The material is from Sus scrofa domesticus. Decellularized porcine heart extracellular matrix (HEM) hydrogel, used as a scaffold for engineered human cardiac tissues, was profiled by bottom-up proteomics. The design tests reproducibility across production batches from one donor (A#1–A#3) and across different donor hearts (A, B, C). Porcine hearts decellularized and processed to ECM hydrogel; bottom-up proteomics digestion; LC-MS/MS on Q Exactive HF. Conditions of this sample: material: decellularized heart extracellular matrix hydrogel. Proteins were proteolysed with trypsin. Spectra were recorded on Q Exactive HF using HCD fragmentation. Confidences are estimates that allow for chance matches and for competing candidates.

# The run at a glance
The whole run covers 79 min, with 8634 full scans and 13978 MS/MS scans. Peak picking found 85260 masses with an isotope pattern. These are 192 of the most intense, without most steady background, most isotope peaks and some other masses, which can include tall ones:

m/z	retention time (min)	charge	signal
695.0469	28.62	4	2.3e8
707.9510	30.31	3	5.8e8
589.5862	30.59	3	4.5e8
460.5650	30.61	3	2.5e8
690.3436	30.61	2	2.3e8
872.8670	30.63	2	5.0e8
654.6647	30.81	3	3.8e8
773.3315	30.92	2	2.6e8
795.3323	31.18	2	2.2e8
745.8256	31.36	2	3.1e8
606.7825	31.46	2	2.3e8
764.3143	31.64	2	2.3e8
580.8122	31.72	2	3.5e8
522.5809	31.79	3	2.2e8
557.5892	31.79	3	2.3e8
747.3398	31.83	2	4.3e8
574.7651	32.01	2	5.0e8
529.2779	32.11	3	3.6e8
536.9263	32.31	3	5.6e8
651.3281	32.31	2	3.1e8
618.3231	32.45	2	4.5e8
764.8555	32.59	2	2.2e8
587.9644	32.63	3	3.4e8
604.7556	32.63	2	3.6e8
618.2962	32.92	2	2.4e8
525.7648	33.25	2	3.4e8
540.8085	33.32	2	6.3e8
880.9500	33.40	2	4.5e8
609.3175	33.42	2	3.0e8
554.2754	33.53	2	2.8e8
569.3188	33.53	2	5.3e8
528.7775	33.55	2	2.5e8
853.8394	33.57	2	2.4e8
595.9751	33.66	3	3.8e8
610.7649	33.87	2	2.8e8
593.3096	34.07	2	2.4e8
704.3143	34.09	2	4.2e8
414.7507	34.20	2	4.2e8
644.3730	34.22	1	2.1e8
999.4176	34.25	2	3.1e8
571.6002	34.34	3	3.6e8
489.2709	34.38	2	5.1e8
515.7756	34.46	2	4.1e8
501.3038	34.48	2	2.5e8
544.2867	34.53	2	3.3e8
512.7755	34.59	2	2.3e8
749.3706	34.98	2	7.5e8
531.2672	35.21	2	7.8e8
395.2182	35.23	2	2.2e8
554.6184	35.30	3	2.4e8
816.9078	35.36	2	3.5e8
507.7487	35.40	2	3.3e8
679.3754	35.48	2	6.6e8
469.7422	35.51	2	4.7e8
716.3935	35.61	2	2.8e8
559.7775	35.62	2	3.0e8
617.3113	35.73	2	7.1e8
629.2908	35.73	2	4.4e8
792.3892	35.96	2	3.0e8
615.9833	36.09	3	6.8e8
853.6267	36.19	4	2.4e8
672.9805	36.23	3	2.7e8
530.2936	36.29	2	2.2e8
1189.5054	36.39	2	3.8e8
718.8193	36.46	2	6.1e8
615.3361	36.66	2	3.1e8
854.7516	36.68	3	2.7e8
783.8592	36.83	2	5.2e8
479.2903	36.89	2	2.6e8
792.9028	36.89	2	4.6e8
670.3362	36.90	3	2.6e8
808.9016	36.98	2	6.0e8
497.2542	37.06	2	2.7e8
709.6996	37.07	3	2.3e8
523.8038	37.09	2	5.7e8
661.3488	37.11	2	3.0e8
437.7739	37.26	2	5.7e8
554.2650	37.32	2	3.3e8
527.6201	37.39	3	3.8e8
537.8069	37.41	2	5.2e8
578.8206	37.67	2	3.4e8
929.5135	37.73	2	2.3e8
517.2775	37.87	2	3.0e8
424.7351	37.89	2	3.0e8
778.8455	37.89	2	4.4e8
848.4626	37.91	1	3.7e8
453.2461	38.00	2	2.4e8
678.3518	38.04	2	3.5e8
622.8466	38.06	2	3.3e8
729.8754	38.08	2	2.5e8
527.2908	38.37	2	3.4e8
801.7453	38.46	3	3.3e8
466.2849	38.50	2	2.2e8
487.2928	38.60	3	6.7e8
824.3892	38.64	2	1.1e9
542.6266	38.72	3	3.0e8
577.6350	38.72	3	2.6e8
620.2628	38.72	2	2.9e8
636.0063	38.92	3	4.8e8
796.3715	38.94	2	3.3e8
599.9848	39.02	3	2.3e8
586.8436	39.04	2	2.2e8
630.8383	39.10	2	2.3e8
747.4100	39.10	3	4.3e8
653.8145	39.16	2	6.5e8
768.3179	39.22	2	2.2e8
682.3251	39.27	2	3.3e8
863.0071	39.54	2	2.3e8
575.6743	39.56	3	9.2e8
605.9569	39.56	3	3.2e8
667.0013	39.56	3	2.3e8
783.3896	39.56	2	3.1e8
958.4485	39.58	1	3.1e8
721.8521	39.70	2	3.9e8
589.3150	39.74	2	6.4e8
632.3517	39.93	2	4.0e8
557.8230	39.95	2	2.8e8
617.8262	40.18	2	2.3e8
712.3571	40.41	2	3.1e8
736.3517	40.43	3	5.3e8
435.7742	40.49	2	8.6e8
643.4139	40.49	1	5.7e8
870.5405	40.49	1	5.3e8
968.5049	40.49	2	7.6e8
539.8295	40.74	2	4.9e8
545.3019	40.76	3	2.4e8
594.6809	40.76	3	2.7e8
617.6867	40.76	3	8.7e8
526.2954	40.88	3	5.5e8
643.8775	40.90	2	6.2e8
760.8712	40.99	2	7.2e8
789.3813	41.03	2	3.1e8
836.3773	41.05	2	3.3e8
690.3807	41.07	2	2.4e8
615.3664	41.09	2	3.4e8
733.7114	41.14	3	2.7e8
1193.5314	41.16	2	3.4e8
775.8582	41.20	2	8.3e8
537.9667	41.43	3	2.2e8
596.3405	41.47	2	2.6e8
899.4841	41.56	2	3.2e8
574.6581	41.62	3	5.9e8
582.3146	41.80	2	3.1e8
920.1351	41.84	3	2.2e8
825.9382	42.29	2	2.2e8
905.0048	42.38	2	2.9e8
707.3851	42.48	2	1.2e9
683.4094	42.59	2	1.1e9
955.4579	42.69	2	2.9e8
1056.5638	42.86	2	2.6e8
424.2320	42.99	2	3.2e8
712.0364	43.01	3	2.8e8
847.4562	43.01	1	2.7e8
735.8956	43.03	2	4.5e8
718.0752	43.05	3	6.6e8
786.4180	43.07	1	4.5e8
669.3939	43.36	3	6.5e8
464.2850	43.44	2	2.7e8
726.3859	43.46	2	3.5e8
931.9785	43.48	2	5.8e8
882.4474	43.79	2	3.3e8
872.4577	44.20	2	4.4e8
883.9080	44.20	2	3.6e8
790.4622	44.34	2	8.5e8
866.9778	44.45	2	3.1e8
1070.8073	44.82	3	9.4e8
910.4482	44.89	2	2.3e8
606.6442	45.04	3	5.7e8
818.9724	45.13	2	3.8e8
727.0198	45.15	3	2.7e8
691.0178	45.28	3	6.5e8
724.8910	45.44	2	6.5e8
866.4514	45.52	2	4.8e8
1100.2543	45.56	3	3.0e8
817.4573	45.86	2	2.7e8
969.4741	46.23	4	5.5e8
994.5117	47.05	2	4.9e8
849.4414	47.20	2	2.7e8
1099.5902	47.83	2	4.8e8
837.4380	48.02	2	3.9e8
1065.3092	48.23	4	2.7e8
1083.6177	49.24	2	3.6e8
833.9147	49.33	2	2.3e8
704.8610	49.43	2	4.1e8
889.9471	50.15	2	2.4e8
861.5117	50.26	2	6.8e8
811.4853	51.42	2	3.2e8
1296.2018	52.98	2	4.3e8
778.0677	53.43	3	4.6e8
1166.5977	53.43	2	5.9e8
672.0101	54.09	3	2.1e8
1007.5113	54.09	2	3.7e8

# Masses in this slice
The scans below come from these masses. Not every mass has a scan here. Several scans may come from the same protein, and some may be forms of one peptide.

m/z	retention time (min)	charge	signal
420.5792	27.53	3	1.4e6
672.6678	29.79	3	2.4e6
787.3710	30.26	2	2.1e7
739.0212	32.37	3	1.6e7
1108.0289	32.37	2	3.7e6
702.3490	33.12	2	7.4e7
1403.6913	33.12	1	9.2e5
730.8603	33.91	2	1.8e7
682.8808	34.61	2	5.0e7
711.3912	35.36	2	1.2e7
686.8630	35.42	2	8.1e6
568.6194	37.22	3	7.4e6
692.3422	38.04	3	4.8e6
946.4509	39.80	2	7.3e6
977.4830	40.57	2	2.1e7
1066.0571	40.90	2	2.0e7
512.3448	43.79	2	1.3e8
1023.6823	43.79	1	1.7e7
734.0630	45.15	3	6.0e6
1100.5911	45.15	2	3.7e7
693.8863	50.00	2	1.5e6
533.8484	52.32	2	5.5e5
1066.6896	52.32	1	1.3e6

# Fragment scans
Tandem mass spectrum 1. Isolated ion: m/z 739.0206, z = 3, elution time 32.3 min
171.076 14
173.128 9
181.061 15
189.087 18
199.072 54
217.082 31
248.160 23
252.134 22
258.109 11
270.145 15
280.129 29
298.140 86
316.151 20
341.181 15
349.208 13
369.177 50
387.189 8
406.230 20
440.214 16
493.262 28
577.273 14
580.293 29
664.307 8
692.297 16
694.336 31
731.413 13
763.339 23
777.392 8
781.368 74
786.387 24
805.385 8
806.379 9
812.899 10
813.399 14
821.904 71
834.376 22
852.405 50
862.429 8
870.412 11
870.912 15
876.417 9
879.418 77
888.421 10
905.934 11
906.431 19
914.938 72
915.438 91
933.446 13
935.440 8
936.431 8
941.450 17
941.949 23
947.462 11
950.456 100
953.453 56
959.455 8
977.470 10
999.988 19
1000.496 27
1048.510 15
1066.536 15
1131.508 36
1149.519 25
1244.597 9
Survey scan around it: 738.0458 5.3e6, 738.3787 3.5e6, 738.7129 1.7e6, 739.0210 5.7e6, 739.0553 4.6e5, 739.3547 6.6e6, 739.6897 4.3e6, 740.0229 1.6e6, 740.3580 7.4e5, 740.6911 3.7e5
Peaks accounted for: y2 +TK (248.160) | y3 +T (349.208) | y4 +G (406.230) | y5 +S (493.262) | y6 +S (580.293) | y7 +N (694.336) | y8 +S (781.368) | y9 +A (852.405) | y10 +T (953.453) | y11 +I (1066.536) | y15^2 (786.387) | y16^2 +A (821.904) | y17^2 +D (879.418) | y18^2 +A (914.938) | y19^2 +A (950.456) | y20^2 +V (999.988) | b2 +ES (217.082) | b3 +V (316.151) | b4 +A (387.189) | b11 (1149.519) | y10-H2O (935.440) | y10-NH3 (936.431) | y16-H2O^2 (812.899) | y16-NH3^2 (813.399) | y17-H2O^2 (870.412) | y17-NH3^2 (870.912) | y18-H2O^2 (905.934) | y18-NH3^2 (906.431) | y19-H2O^2 (941.450) | y19-NH3^2 (941.949) | b2-H2O (199.072) | b3-H2O (298.140) | b4-H2O (369.177) | b5-H2O (440.214) | b11-H2O (1131.508) | b12-H2O (1244.597) | a2 (189.087) | int(AAD) (258.109) | y18^2 iso1 (915.438) | y20^2 iso1 (1000.496)
Call: ESVAADAGRYEITASNSSGTTK
Match probability: 99%
From: Titin (A0A8D0P1X1)

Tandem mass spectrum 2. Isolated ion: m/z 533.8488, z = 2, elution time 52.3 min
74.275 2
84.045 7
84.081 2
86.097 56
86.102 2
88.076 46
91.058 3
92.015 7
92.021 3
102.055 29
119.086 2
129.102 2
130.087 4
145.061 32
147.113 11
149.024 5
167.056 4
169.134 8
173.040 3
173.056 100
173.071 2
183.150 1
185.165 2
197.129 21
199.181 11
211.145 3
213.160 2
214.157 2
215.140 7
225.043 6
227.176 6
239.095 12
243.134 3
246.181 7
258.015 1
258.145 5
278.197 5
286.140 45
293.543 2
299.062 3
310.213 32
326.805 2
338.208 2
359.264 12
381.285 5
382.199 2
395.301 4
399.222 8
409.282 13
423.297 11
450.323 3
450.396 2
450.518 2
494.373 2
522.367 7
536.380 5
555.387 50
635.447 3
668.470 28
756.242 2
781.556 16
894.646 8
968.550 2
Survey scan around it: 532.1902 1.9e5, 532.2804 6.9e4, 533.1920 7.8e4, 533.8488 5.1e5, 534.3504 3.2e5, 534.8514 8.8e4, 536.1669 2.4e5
Peaks accounted for: y1 +K (147.113) | y2 +V (246.181) | y3 +L (359.264) | y5 +PV (555.387) | y5^2 (278.197) | y6 +L (668.470) | y7 +L (781.556) | y8 +L (894.646) | b1 +(carb)-E (173.056) | b2 +L (286.140) | b3 +L (399.222) | y1-H2O (129.102) | y1-NH3 (130.087) | a1 (145.061) | a2 (258.145) | int(PV-CO) (169.134) | int(LP-CO) (183.150) | int(VL-CO) (185.165) | int(PV) (197.129) | int(LL-CO) (199.181) | int(LP) (211.145) | int(VL) (213.160) | int(LL) (227.176) | int(LPV) (310.213) | int(PVLV) (409.282) | int(LLPV) (423.297) | imm(E-H2O) (84.045) | imm(K-NH3) (84.081) | imm(L/I) (86.097) | imm(E) (102.055)
Call: (carb)-ELLLPVLVK
Match probability: 90%
From: Titin (A0A8D0P1X1)

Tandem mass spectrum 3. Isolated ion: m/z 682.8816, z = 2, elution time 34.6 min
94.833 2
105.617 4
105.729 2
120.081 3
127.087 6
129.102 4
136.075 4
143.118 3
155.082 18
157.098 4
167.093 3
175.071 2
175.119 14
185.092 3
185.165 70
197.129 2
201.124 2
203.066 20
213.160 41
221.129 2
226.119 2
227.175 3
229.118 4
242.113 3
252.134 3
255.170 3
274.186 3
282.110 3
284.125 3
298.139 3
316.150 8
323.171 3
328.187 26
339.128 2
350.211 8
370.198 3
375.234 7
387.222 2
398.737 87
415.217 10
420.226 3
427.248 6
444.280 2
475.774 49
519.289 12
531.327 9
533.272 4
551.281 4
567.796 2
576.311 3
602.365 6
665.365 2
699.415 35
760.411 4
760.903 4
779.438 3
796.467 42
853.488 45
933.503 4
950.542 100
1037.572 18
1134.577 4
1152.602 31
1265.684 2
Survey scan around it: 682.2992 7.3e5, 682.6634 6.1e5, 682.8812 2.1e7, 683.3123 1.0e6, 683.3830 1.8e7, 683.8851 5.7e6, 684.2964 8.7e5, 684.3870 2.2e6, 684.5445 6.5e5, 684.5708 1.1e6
Peaks accounted for: y1 +R (175.119) | y2 +V (274.186) | y3 +T (375.234) | y5 +GV (531.327) | y6 +A (602.365) | y7 +P (699.415) | y7^2 (350.211) | y8 +P (796.467) | y8^2 (398.737) | y9 +G (853.488) | y9^2 (427.248) | y10 +P (950.542) | y10^2 (475.774) | y11 +S (1037.572) | y11^2 (519.289) | y12 +D (1152.602) | y13 +L (1265.684) | b2 +VL (213.160) | b3 +D (328.187) | b4 +S (415.217) | y8-NH3 (779.438) | y12-H2O^2 (567.796) | b6-H2O (551.281) | a2 (185.165) | a4 (387.222) | int(PG-CO) (127.087) | int(GV-CO) (129.102) | int(PG) (155.082) | int(GV) (157.098) | int(DS-CO) (175.071) | int(SP) (185.092) | int(VT) (201.124) | int(DS) (203.066) | int(PAG) (226.119) | int(LD) (229.118) | int(SPG) (242.113) | int(PGP) (252.134) | int(LDS-H2O) (298.139) | int(LDS) (316.150) | int(GPPA) (323.171) | int(PGPPA) (420.226)
Call: VLDSPGPPAGVTVR
Match probability: 99%
From: Titin (A0A8D0P1X1)

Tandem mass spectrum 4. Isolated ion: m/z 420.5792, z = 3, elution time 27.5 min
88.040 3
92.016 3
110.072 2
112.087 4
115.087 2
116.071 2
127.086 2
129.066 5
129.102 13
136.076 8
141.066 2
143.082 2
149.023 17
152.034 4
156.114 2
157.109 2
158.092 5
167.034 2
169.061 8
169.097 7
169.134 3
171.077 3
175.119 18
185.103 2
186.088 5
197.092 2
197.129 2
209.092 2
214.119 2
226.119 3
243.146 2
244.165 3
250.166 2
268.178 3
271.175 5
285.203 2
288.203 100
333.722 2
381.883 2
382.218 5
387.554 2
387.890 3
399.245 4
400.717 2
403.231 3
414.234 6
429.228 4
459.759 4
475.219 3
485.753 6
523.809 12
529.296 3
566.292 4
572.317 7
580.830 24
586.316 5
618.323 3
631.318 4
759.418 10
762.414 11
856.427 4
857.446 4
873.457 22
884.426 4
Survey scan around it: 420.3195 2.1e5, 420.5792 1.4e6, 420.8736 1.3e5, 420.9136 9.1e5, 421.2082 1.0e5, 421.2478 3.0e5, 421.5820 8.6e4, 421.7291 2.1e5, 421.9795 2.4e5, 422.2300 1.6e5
Peaks accounted for: y1 +R (175.119) | y2 +L (288.203) | y3 +D (403.231) | y4 +Y (566.292) | y6 +PV (762.414) | y7^2 +R (459.759) | y8^2 +K (523.809) | y9^2 +N (580.830) | y9^3 (387.554) | b2 +VN (214.119) | y1-H2O (157.109) | y1-NH3 (158.092) | y2-NH3 (271.175) | y9-NH3^2 (572.317) | b2-NH3 (197.092) | int(PV-CO) (169.134) | int(PV) (197.129) | int(NK) (243.146) | int(KR) (285.203) | int(NKR) (399.245) | int(PVYD) (475.219) | imm(D) (88.040) | imm(R-NH3) (112.087) | imm(Y) (136.076) | y9^3 iso1 (387.890)
Call: VNKRPVYDLR
Match probability: 99%
From: Titin (A0A8D0P1X1)

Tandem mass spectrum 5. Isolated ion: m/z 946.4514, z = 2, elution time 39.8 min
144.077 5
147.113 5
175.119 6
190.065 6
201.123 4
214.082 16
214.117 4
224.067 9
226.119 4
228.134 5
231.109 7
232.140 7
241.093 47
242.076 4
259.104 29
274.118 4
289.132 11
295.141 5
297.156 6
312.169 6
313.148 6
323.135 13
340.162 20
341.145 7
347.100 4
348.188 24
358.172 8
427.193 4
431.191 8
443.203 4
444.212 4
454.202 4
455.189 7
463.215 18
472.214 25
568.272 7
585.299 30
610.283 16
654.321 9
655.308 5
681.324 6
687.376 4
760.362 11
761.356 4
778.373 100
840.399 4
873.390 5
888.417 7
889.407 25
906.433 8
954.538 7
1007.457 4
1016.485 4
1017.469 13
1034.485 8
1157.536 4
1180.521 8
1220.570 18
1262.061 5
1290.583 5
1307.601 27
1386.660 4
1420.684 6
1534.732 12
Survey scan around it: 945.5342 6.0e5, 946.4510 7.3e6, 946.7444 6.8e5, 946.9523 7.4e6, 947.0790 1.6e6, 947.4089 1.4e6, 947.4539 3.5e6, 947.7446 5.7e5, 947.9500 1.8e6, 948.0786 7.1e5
Peaks accounted for: y1 +K (147.113) | y4 +GGS (348.188) | y5 +D (463.215) | y6 +F (610.283) | y7 +A (681.324) | y8 +P (778.373) | y9 +Q (906.433) | y10 +Q (1034.485) | y11 +W (1220.570) | y12 +S (1307.601) | y13 +L (1420.684) | y14 +N (1534.732) | b2 +(cam)-NS (259.104) | b3 +V (358.172) | b4 +N (472.214) | b5 +L (585.299) | y8-H2O (760.362) | y9-H2O (888.417) | y9-NH3 (889.407) | y10-H2O (1016.485) | y10-NH3 (1017.469) | y12-NH3 (1290.583) | b2-H2O (241.093) | b2-NH3 (242.076) | b3-H2O (340.162) | b3-NH3 (341.145) | b4-H2O (454.202) | b4-NH3 (455.189) | b5-NH3 (568.272) | b6-H2O (654.321) | b6-NH3 (655.308) | b7-H2O (840.399) | a1 (144.077) | a2 (231.109) | int(LS) (201.123) | int(VN) (214.117) | int(QP) (226.119) | int(NL) (228.134) | int(SW) (274.118) | int(QPA) (297.156) | int(PAFD) (431.191) | int(WQQ) (443.203)
Call: (cam)-NSVNLSWQQPAFDGGSK
Match probability: 65%
Not ruled out: something else (prob. 35%)
From: Titin (A0A8D0P1X1), if the peptide is right

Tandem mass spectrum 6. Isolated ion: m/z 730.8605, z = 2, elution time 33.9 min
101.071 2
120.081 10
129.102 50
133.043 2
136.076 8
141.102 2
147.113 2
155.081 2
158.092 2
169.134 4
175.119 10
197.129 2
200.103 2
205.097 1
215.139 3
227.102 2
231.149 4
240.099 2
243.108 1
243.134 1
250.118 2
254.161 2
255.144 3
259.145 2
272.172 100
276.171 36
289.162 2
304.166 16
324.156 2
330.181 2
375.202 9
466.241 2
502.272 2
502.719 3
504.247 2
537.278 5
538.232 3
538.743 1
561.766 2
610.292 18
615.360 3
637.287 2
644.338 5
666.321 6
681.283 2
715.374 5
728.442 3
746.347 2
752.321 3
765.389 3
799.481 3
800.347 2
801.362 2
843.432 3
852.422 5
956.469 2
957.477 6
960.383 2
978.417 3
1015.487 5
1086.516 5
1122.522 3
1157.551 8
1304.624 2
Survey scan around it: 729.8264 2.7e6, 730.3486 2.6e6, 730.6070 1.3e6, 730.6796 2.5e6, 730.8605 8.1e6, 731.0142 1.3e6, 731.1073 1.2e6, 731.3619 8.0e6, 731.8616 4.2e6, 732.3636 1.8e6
Peaks accounted for: y1 +R (175.119) | y2 +P (272.172) | y6 (644.338) | y7 +A (715.374) | y8 +Q (843.432) | y9 +N (957.477) | y10 +E (1086.516) | y11 +A (1157.551) | y12 +F (1304.624) | b2 +(cam)-VF (304.166) | b3 +A (375.202) | b4 +E (504.247) | b6 +NQ (746.347) | y1-NH3 (158.092) | y2-H2O (254.161) | y2-NH3 (255.144) | a1 (129.102) | a2 (276.171) | int(QA) (200.103) | int(NQ) (243.108) | imm(Q) (101.071) | imm(F) (120.081)
Call: (cam)-VFAENQAGLSDPR
Match probability: 90%
From: Titin (A0A8D0P1X1)

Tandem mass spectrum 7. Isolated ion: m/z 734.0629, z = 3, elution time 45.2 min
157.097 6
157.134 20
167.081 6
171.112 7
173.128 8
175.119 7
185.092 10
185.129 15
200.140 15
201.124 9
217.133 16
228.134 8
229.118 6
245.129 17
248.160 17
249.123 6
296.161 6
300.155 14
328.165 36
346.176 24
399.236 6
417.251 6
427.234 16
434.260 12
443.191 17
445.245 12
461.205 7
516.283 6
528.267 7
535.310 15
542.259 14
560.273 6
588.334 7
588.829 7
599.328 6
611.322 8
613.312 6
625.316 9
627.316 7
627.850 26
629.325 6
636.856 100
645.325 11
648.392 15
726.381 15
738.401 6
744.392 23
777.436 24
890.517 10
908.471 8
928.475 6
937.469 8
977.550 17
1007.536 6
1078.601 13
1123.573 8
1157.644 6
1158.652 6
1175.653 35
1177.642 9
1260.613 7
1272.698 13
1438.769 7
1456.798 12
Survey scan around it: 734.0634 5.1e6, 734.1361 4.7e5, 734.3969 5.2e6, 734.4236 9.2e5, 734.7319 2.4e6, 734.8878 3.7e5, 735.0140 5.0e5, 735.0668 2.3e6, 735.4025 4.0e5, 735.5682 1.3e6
Peaks accounted for: y2 +TK (248.160) | y4 +SV (434.260) | y5 +T (535.310) | y6 +I (648.392) | y7 +E (777.436) | y8 +L (890.517) | y9 +S (977.550) | y10 +T (1078.601) | y11 +P (1175.653) | y11^2 (588.334) | y12 +P (1272.698) | y12^2 (636.856) | y14 +PS (1456.798) | b2 +AL (185.129) | b3 +D (300.155) | b6 +PFT (645.325) | b7 +V (744.392) | b9 +PS (928.475) | y11-H2O (1157.644) | y12-H2O^2 (627.850) | y14-H2O (1438.769) | b6-H2O (627.316) | b7-H2O (726.381) | a2 (157.134) | int(PS-CO) (157.097) | int(PS-H2O) (167.081) | int(TV-CO) (173.128) | int(PS) (185.092) | int(TV) (201.124) | int(PF-CO) (217.133) | int(LD) (229.118) | int(PF) (245.129) | int(FT) (249.123) | int(PPT) (296.161) | int(PFT-H2O) (328.165) | int(PFT) (346.176) | int(PFTV) (445.245) | int(DPFT) (461.205) | int(PTSLE) (528.267) | int(PPTSLE) (625.316) | int(PFTVPS) (629.325) | y11-H2O iso1 (1158.652)
Call: ALDPFTVPSPPTSLEITSVTK
Match probability: 99%
From: Titin (A0A8D0P1X1)

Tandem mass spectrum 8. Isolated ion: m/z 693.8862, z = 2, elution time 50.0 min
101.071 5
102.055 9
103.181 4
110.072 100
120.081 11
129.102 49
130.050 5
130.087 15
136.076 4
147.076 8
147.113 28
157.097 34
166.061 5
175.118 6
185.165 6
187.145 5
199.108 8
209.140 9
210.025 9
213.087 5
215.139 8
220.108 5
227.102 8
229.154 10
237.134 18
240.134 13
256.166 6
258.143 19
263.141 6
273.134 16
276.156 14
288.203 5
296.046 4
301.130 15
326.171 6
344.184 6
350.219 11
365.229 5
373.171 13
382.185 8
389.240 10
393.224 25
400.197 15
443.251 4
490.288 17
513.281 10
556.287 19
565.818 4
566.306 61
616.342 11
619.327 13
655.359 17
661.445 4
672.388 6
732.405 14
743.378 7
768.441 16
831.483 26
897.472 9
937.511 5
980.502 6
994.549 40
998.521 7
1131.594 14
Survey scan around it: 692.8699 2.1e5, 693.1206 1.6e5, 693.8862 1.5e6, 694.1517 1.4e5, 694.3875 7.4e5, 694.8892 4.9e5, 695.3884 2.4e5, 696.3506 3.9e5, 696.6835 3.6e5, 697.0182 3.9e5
Peaks accounted for: y1 +K (147.113) | y2 +E (276.156) | y3 +L (389.240) | y4 +T (490.288) | y5 +E (619.327) | y6 +I (732.405) | y7 +V (831.483) | y8 +Y (994.549) | y9 +H (1131.594) | y9^2 (566.306) | b1 +(carb)-I (157.097) | b2 +V (256.166) | b3 +H (393.224) | b4 +Y (556.287) | b5 +V (655.359) | b6 +I (768.441) | b8 +ET (998.521) | y1-NH3 (130.087) | y2-H2O (258.143) | a1 (129.102) | a3 (365.229) | int(TL-CO) (187.145) | int(VH-CO) (209.140) | int(TL) (215.139) | int(VH) (237.134) | int(YV) (263.141) | int(HY-CO) (273.134) | int(HY) (301.130) | int(IET-H2O) (326.171) | int(IET) (344.184) | int(VHY) (400.197) | int(VIET) (443.251) | int(HYVI) (513.281) | imm(E) (102.055) | imm(H) (110.072) | imm(Y) (136.076)
Call: (carb)-IVHYVIETLEK
Match probability: 90%
From: Titin (A0A8D0P1X1)

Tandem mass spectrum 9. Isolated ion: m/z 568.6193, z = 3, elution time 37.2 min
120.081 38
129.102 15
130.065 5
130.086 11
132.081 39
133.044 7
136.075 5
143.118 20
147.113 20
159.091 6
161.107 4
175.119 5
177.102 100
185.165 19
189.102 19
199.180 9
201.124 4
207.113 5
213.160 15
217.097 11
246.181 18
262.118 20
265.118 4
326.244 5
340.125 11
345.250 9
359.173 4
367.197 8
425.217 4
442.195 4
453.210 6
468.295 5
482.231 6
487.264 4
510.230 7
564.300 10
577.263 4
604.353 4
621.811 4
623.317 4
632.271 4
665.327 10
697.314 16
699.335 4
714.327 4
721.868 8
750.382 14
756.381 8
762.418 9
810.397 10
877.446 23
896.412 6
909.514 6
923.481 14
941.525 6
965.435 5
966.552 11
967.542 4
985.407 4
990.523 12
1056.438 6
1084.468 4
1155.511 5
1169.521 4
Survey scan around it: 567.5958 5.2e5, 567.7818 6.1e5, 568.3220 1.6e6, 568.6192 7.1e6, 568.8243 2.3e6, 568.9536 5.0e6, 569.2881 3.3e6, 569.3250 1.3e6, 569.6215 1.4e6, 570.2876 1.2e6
Peaks accounted for: y1 +K (147.113) | y2 +V (246.181) | y3 +V (345.250) | y5 +C(cam)V (604.353) | y7 +SA (762.418) | y8 +D (877.446) | y9 +I (990.523) | y10^2 +H (564.300) | y11^2 +D (621.811) | y12^2 +S (665.327) | y13^2 +I (721.868) | y14^2 +G (750.382) | b2 +(cam)-FG (262.118) | b5 +ISD (577.263) | b6 +H (714.327) | y1-H2O (129.102) | y1-NH3 (130.086) | a1 (177.102) | int(IS) (201.124) | int(SDH) (340.125) | int(C(cam)VV) (359.173) | int(ISDH) (453.210) | imm(F) (120.081) | imm(C(cam)) (133.044)
Call: (cam)-FGISDHIDSAC(cam)VVVK
Match probability: 85%
Not ruled out: something else (prob. 15%)
From: Titin (A0A8D0P1X1)

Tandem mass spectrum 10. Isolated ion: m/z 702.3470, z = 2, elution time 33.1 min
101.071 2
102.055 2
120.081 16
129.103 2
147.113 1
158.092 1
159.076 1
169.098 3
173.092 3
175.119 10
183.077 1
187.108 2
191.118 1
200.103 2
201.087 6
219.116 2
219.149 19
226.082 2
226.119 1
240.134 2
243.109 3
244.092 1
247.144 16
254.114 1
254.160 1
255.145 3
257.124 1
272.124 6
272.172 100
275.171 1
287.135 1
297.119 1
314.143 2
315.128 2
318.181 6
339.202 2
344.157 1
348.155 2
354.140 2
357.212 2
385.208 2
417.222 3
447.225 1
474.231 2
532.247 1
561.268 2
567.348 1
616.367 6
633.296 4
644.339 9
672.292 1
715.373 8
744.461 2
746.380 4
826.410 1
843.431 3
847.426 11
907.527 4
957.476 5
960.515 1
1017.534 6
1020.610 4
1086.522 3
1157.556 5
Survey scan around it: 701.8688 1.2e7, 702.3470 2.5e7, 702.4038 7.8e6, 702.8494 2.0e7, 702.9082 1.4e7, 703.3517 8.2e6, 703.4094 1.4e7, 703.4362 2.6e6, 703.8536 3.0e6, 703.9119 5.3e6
Against scan 6, the neutral mass is about 57.03 Da lighter. The peaks in common include scan 6's y1, y2, y6, y7, y8, y9, y10 and y11. Shifted by that mass: that scan's b2 to 247.144, b3 to 318.181, b4 to 447.225.
Peaks accounted for: y1 +R (175.119) | y2 +P (272.172) | y4 +SD (474.231) | y6 +GL (644.339) | y7 +A (715.373) | y8 +Q (843.431) | y9 +N (957.476) | y10 +E (1086.522) | y11 +A (1157.556) | b2 +VF (247.144) | b3 +A (318.181) | b4 +E (447.225) | b5 +N (561.268) | y1-NH3 (158.092) | y2-H2O (254.160) | y2-NH3 (255.145) | y8-NH3 (826.410) | b6-NH3 (672.292) | a2 (219.149) | int(QA) (200.103) | int(EN-H2O) (226.082) | int(NQ) (243.109) | int(EN) (244.092) | int(QAG) (257.124) | int(AEN-H2O) (297.119) | int(AEN) (315.128) | int(FAE) (348.155) | imm(Q) (101.071) | imm(E) (102.055) | imm(F) (120.081)
Call: VFAENQAGLSDPR
Match probability: 99%
From: Titin (A0A8D0P1X1)
Likely interfering peptide: EAAILYKPAISTK, 2+, precursor 702.91. Ions: y1 (147.113) | b2 (201.087) | b3 (272.124) | b4 (385.208) | y6 (616.367) | y7 (744.461) | y8 (907.527) | y9 (1020.610)

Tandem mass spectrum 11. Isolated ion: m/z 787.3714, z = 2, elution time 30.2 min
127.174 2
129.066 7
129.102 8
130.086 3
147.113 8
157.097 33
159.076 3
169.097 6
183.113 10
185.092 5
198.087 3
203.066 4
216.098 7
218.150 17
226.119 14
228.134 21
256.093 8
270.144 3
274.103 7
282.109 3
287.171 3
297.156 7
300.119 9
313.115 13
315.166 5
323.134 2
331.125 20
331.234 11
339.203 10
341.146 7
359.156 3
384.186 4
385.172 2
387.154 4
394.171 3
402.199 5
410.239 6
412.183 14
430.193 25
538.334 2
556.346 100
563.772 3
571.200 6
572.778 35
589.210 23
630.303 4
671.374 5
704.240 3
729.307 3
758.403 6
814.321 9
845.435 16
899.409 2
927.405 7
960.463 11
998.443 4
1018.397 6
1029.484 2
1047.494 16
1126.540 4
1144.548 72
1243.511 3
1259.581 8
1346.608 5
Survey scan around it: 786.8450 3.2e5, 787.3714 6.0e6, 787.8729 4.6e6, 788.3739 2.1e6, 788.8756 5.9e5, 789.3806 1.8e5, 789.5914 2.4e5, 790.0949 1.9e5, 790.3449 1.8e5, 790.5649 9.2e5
Peaks accounted for: y1 +K (147.113) | y2 +A (218.150) | y3 +I (331.234) | y5 +PQ (556.346) | y6 +D (671.374) | y7 +S (758.403) | y8 +S (845.435) | y9 +D (960.463) | y10 +S (1047.494) | y11 +P (1144.548) | y11^2 (572.778) | y12 +D (1259.581) | y13 +S (1346.608) | b2 +VG (157.097) | b3 +A (228.134) | b4 +S (315.166) | b5 +D (430.193) | b8 +PSD (729.307) | b11 +SSD (1018.397) | b13 +PQ (1243.511) | y1-NH3 (130.086) | y10-H2O (1029.484) | y11-H2O (1126.540) | y11-H2O^2 (563.772) | b4-H2O (297.156) | b5-H2O (412.183) | a2 (129.102) | a4 (287.171) | a5 (402.199) | int(GA) (129.066) | int(AS) (159.076) | int(PS) (185.092) | int(GAS-H2O) (198.087) | int(SD) (203.066) | int(GAS) (216.098) | int(PQ) (226.119) | int(ASD-H2O) (256.093) | int(ASD) (274.103) | int(SDP-H2O) (282.109) | int(SDP) (300.119) | int(GASD) (331.125) | int(PQI) (339.203) | int(DPQ) (341.146) | int(SDPS) (387.154) | int(PQIA) (410.239) | int(PSDSSD) (589.210)
Call: VGASDPSDSSDPQIAK
Match probability: 99%
From: Titin (A0A8D0P1X1)

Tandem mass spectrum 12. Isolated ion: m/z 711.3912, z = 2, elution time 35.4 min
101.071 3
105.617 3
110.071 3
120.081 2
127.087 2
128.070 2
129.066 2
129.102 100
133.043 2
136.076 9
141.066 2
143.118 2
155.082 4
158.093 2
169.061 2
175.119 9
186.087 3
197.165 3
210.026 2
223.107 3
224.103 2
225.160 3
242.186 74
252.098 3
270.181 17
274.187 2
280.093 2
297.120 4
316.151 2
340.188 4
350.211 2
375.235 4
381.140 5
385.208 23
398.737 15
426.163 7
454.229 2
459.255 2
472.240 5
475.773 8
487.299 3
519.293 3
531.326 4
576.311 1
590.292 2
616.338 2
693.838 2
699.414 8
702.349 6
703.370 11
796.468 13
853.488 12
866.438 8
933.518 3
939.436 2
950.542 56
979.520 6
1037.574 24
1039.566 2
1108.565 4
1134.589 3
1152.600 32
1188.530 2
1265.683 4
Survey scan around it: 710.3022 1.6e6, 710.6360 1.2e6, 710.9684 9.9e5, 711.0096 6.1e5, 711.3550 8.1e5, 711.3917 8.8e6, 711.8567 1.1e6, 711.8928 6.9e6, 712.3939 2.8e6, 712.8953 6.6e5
Compared with scan 3, the neutral mass is about 57.02 Da heavier. Shared peaks include that scan's y8^2, y9, y10, y10^2, y11, y11^2, y12 and y13. Moved by the same mass: scan 3's b2 to 270.181, b3 to 385.208, b4 to 472.240.
Peaks accounted for: y1 +R (175.119) | y2 +V (274.187) | y3 +T (375.235) | y5 +GV (531.326) | y7 +PA (699.414) | y7^2 (350.211) | y8 +P (796.468) | y8^2 (398.737) | y9 +G (853.488) | y10 +P (950.542) | y10^2 (475.773) | y11 +S (1037.574) | y11^2 (519.293) | y12 +D (1152.600) | y13 +L (1265.683) | b2 +(cam)-VL (270.181) | b3 +D (385.208) | b4 +S (472.240) | y1-NH3 (158.093) | y10-NH3 (933.518) | y12-H2O (1134.589) | b4-H2O (454.229) | a1 (129.102) | a2 (242.186) | int(AG-CO) (101.071) | int(PG-CO) (127.087) | int(AG) (129.066) | int(PG) (155.082) | int(LDS) (316.151)
Call: (cam)-VLDSPGPPAGVTVR
Match probability: 85%
Not ruled out: something else (prob. 15%)
From: Titin (A0A8D0P1X1)

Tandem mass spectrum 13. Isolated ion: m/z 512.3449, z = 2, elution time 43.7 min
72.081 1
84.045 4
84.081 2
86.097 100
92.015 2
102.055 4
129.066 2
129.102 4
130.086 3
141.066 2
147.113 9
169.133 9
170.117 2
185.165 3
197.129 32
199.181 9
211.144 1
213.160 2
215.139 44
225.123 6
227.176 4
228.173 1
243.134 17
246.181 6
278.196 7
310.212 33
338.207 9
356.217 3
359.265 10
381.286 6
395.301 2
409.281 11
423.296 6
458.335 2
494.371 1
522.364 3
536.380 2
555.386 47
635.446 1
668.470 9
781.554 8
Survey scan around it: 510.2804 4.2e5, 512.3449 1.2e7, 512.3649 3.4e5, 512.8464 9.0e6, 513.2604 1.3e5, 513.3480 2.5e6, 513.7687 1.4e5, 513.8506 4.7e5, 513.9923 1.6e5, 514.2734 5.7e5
Against scan 2, the neutral mass is about 43.01 Da lighter. Recurring here: scan 2's y1, y2, y3, y5, y5^2, y6 and y7. Shifted by that mass: that scan's b2 to 243.134, b3 to 356.217.
Peaks accounted for: y1 +K (147.113) | y2 +V (246.181) | y3 +L (359.265) | y4 +V (458.335) | y5 +P (555.386) | y5^2 (278.196) | y6 +L (668.470) | y7 +L (781.554) | b2 +EL (243.134) | b3 +L (356.217) | y1-H2O (129.102) | y1-NH3 (130.086) | b2-H2O (225.123) | b3-H2O (338.207) | a1 (102.055) | a2 (215.139) | int(PV-CO) (169.133) | int(VL-CO) (185.165) | int(PV) (197.129) | int(LL-CO) (199.181) | int(LP) (211.144) | int(VL) (213.160) | int(LL) (227.176) | int(LPV) (310.212) | int(PVLV) (409.281) | int(LLPV) (423.296) | imm(V) (72.081) | imm(E-H2O) (84.045) | imm(K-NH3) (84.081) | imm(L/I) (86.097)
Call: ELLLPVLVK
Match probability: 99%
From: Titin (A0A8D0P1X1)

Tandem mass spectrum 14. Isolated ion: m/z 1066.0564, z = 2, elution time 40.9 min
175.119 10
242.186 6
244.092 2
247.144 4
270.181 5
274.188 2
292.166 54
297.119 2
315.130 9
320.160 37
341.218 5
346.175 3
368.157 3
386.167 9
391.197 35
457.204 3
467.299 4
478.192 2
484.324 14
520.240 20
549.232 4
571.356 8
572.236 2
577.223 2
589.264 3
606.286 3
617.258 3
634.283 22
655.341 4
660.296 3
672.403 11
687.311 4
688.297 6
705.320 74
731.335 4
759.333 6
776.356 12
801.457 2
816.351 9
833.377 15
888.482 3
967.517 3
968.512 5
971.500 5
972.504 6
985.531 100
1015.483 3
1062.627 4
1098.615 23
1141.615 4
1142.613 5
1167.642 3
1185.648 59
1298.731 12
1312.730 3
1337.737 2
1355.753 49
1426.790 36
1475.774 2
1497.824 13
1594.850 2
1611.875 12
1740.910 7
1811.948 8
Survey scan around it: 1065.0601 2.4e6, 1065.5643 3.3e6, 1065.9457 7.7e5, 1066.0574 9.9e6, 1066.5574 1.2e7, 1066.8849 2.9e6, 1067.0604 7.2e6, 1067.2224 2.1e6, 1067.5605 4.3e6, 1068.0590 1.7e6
Peaks accounted for: y1 +R (175.119) | y2 +V (274.188) | y4 +PL (484.324) | y5 +S (571.356) | y6 +T (672.403) | y8 +SE (888.482) | y9 +P (985.531) | y10 +L (1098.615) | y11 +S (1185.648) | y12 +L (1298.731) | y13 +G (1355.753) | y14 +A (1426.790) | y15 +A (1497.824) | y16 +N (1611.875) | y17 +E (1740.910) | y18 +A (1811.948) | b2 +(cam)-VY (320.160) | b3 +A (391.197) | b4 +E (520.240) | b5 +N (634.283) | b6 +A (705.320) | b7 +A (776.356) | b8 +G (833.377) | y4-NH3 (467.299) | y9-H2O (967.517) | y9-NH3 (968.512) | y11-H2O (1167.642) | y13-H2O (1337.737) | y16-NH3 (1594.850) | b5-NH3 (617.258) | b6-H2O (687.311) | b6-NH3 (688.297) | b7-NH3 (759.333) | b8-NH3 (816.351) | b10-H2O (1015.483) | a2 (292.166) | a5 (606.286) | int(EN) (244.092) | int(AEN-H2O) (297.119) | int(AEN) (315.130) | int(AENA) (386.167) | int(YAEN) (478.192)
Call: (cam)-VYAENAAGLSLPSETSPLVR
Match probability: 60%
Not ruled out: something else (prob. 40%)
From: Titin (A0A8D0P1X1), if the peptide is right

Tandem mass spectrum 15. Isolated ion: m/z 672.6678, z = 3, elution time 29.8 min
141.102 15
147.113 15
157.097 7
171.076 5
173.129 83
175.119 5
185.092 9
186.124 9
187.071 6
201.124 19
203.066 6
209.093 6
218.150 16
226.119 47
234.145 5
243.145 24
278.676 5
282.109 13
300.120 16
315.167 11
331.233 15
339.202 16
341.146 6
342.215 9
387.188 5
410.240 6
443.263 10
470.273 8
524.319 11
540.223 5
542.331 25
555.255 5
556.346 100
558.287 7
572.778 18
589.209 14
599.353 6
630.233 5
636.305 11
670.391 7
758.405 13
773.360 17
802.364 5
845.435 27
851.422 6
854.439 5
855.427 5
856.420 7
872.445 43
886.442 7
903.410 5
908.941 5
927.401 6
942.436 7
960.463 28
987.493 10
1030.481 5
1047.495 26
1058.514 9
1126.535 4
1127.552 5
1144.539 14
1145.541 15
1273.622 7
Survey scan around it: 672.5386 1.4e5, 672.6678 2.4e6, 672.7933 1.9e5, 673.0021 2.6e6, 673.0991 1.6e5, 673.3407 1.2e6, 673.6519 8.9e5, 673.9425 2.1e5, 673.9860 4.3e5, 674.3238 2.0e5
Compared with scan 11, this peptide measures about 442.25 Da heavier. The peaks in common include that scan's y3, y5, y7, y8, y9, y10, y11 and y11^2. Moved by the same mass: that scan's b2 to 599.353 (b6 here), b3 to 670.391 (b7 here), b5 to 872.445 (b9 here).
Peaks accounted for: y1 +K (147.113) | y2 +A (218.150) | y3 +I (331.233) | y5 +PQ (556.346) | y5^2 (278.676) | y7 +SD (758.405) | y8 +S (845.435) | y9 +D (960.463) | y10 +S (1047.495) | y11 +P (1144.539) | y11^2 (572.778) | y17^2 (851.422) | b2 +SI (201.124) | b3 +N (315.167) | b4 +K (443.263) | b5 +V (542.331) | b6 +G (599.353) | b7 +A (670.391) | b9 +SD (872.445) | y10-NH3 (1030.481) | y11-H2O (1126.535) | b5-H2O (524.319) | b9-H2O (854.439) | b9-NH3 (855.427) | a2 (173.129) | int(VG) (157.097) | int(PS) (185.092) | int(SD) (203.066) | int(PQ) (226.119) | int(NK) (243.145) | int(SDP-H2O) (282.109) | int(SDP) (300.120) | int(PQI) (339.202) | int(DPQ) (341.146) | int(NKV) (342.215) | int(PQIA) (410.240) | int(PSDSSD) (589.209) | y11 iso1 (1145.541)
Call: SINKVGASDPSDSSDPQIAK
Match probability: 99%
From: Titin (A0A8D0P1X1)

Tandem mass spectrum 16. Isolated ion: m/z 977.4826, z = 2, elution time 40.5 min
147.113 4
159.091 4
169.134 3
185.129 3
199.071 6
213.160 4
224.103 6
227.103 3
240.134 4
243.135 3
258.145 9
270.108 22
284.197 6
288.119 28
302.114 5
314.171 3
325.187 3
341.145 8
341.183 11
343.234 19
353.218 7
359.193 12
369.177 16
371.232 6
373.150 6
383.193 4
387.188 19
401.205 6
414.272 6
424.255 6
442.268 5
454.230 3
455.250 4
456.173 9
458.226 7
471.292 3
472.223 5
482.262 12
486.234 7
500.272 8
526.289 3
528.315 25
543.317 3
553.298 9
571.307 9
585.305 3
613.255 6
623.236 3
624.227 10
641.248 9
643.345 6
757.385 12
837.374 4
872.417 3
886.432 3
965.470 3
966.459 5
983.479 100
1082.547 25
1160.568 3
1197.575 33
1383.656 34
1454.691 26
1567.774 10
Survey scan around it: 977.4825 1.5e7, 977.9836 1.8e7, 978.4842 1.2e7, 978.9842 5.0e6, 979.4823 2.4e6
Peaks accounted for: y1 +K (147.113) | y3 +PV (343.234) | y4 +A (414.272) | y5 +G (471.292) | y6 +G (528.315) | y7 +D (643.345) | y9 +EN (886.432) | y10 +P (983.479) | y11 +V (1082.547) | y13 +WD (1383.656) | y14 +A (1454.691) | y15 +L (1567.774) | b3 +ESA (288.119) | b4 +V (387.188) | b5 +L (500.272) | b6 +A (571.307) | b7 +W (757.385) | b8 +D (872.417) | b11 +VPE (1197.575) | y10-H2O (965.470) | y10-NH3 (966.459) | b2-H2O (199.071) | b3-H2O (270.108) | b4-H2O (369.177) | b5-H2O (482.262) | b6-H2O (553.298) | a4 (359.193) | a6 (543.317) | int(LA) (185.129) | int(VL) (213.160) | int(PE) (227.103) | int(SAV-H2O) (240.134) | int(SAV) (258.145) | int(AVL) (284.197) | int(WD) (302.114) | int(GAPV) (325.187) | int(PEN) (341.145) | int(SAVL) (371.232) | int(AWD) (373.150) | int(PEND) (456.173) | int(AWDV) (472.223) | int(LAWD) (486.234) | imm(W) (159.091)
Call: ESAVLAWDVPENDGGAPVK
Match probability: 99%
From: Titin (A0A8D0P1X1)

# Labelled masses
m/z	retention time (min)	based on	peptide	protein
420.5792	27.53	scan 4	VNKRPVYDLR	Titin (A0A8D0P1X1)
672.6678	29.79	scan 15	SINKVGASDPSDSSDPQIAK	Titin (A0A8D0P1X1)
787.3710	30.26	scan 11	VGASDPSDSSDPQIAK	Titin (A0A8D0P1X1)
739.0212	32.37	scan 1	ESVAADAGRYEITASNSSGTTK	Titin (A0A8D0P1X1)
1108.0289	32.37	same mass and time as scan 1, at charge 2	ESVAADAGRYEITASNSSGTTK	Titin (A0A8D0P1X1)
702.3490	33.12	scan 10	VFAENQAGLSDPR	Titin (A0A8D0P1X1)
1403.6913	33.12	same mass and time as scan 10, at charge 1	VFAENQAGLSDPR	Titin (A0A8D0P1X1)
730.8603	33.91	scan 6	(cam)-VFAENQAGLSDPR	Titin (A0A8D0P1X1)
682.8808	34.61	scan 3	VLDSPGPPAGVTVR	Titin (A0A8D0P1X1)
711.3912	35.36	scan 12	(cam)-VLDSPGPPAGVTVR	Titin (A0A8D0P1X1)
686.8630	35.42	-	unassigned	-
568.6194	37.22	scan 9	(cam)-FGISDHIDSAC(cam)VVVK	Titin (A0A8D0P1X1)
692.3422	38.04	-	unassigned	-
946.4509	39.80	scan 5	(cam)-NSVNLSWQQPAFDGGSK (uncertain)	Titin (A0A8D0P1X1), if the peptide is right
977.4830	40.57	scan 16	ESAVLAWDVPENDGGAPVK	Titin (A0A8D0P1X1)
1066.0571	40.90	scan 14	(cam)-VYAENAAGLSLPSETSPLVR (uncertain)	Titin (A0A8D0P1X1), if the peptide is right
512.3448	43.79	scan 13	ELLLPVLVK	Titin (A0A8D0P1X1)
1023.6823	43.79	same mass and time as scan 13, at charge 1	ELLLPVLVK	Titin (A0A8D0P1X1)
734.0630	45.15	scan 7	ALDPFTVPSPPTSLEITSVTK	Titin (A0A8D0P1X1)
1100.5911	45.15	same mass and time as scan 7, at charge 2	ALDPFTVPSPPTSLEITSVTK	Titin (A0A8D0P1X1)
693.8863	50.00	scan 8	(carb)-IVHYVIETLEK	Titin (A0A8D0P1X1)
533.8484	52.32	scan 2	(carb)-ELLLPVLVK	Titin (A0A8D0P1X1)
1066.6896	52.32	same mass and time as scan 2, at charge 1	(carb)-ELLLPVLVK	Titin (A0A8D0P1X1)

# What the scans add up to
- Scans 1, 2, 3, 4, 6, 7, 8, 9, 10, 11, 12, 13, 15 and 16: 11 peptides of Titin (A0A8D0P1X1). These scans cover residues 19584-19604, 19640-19649, 19767-19786, 19882-19895, 19900-19918, 20014-20024, 20055-20076, 20146-20167 and 20258-20272 of its 27034 residues. Scans 5 and 14 may belong here too.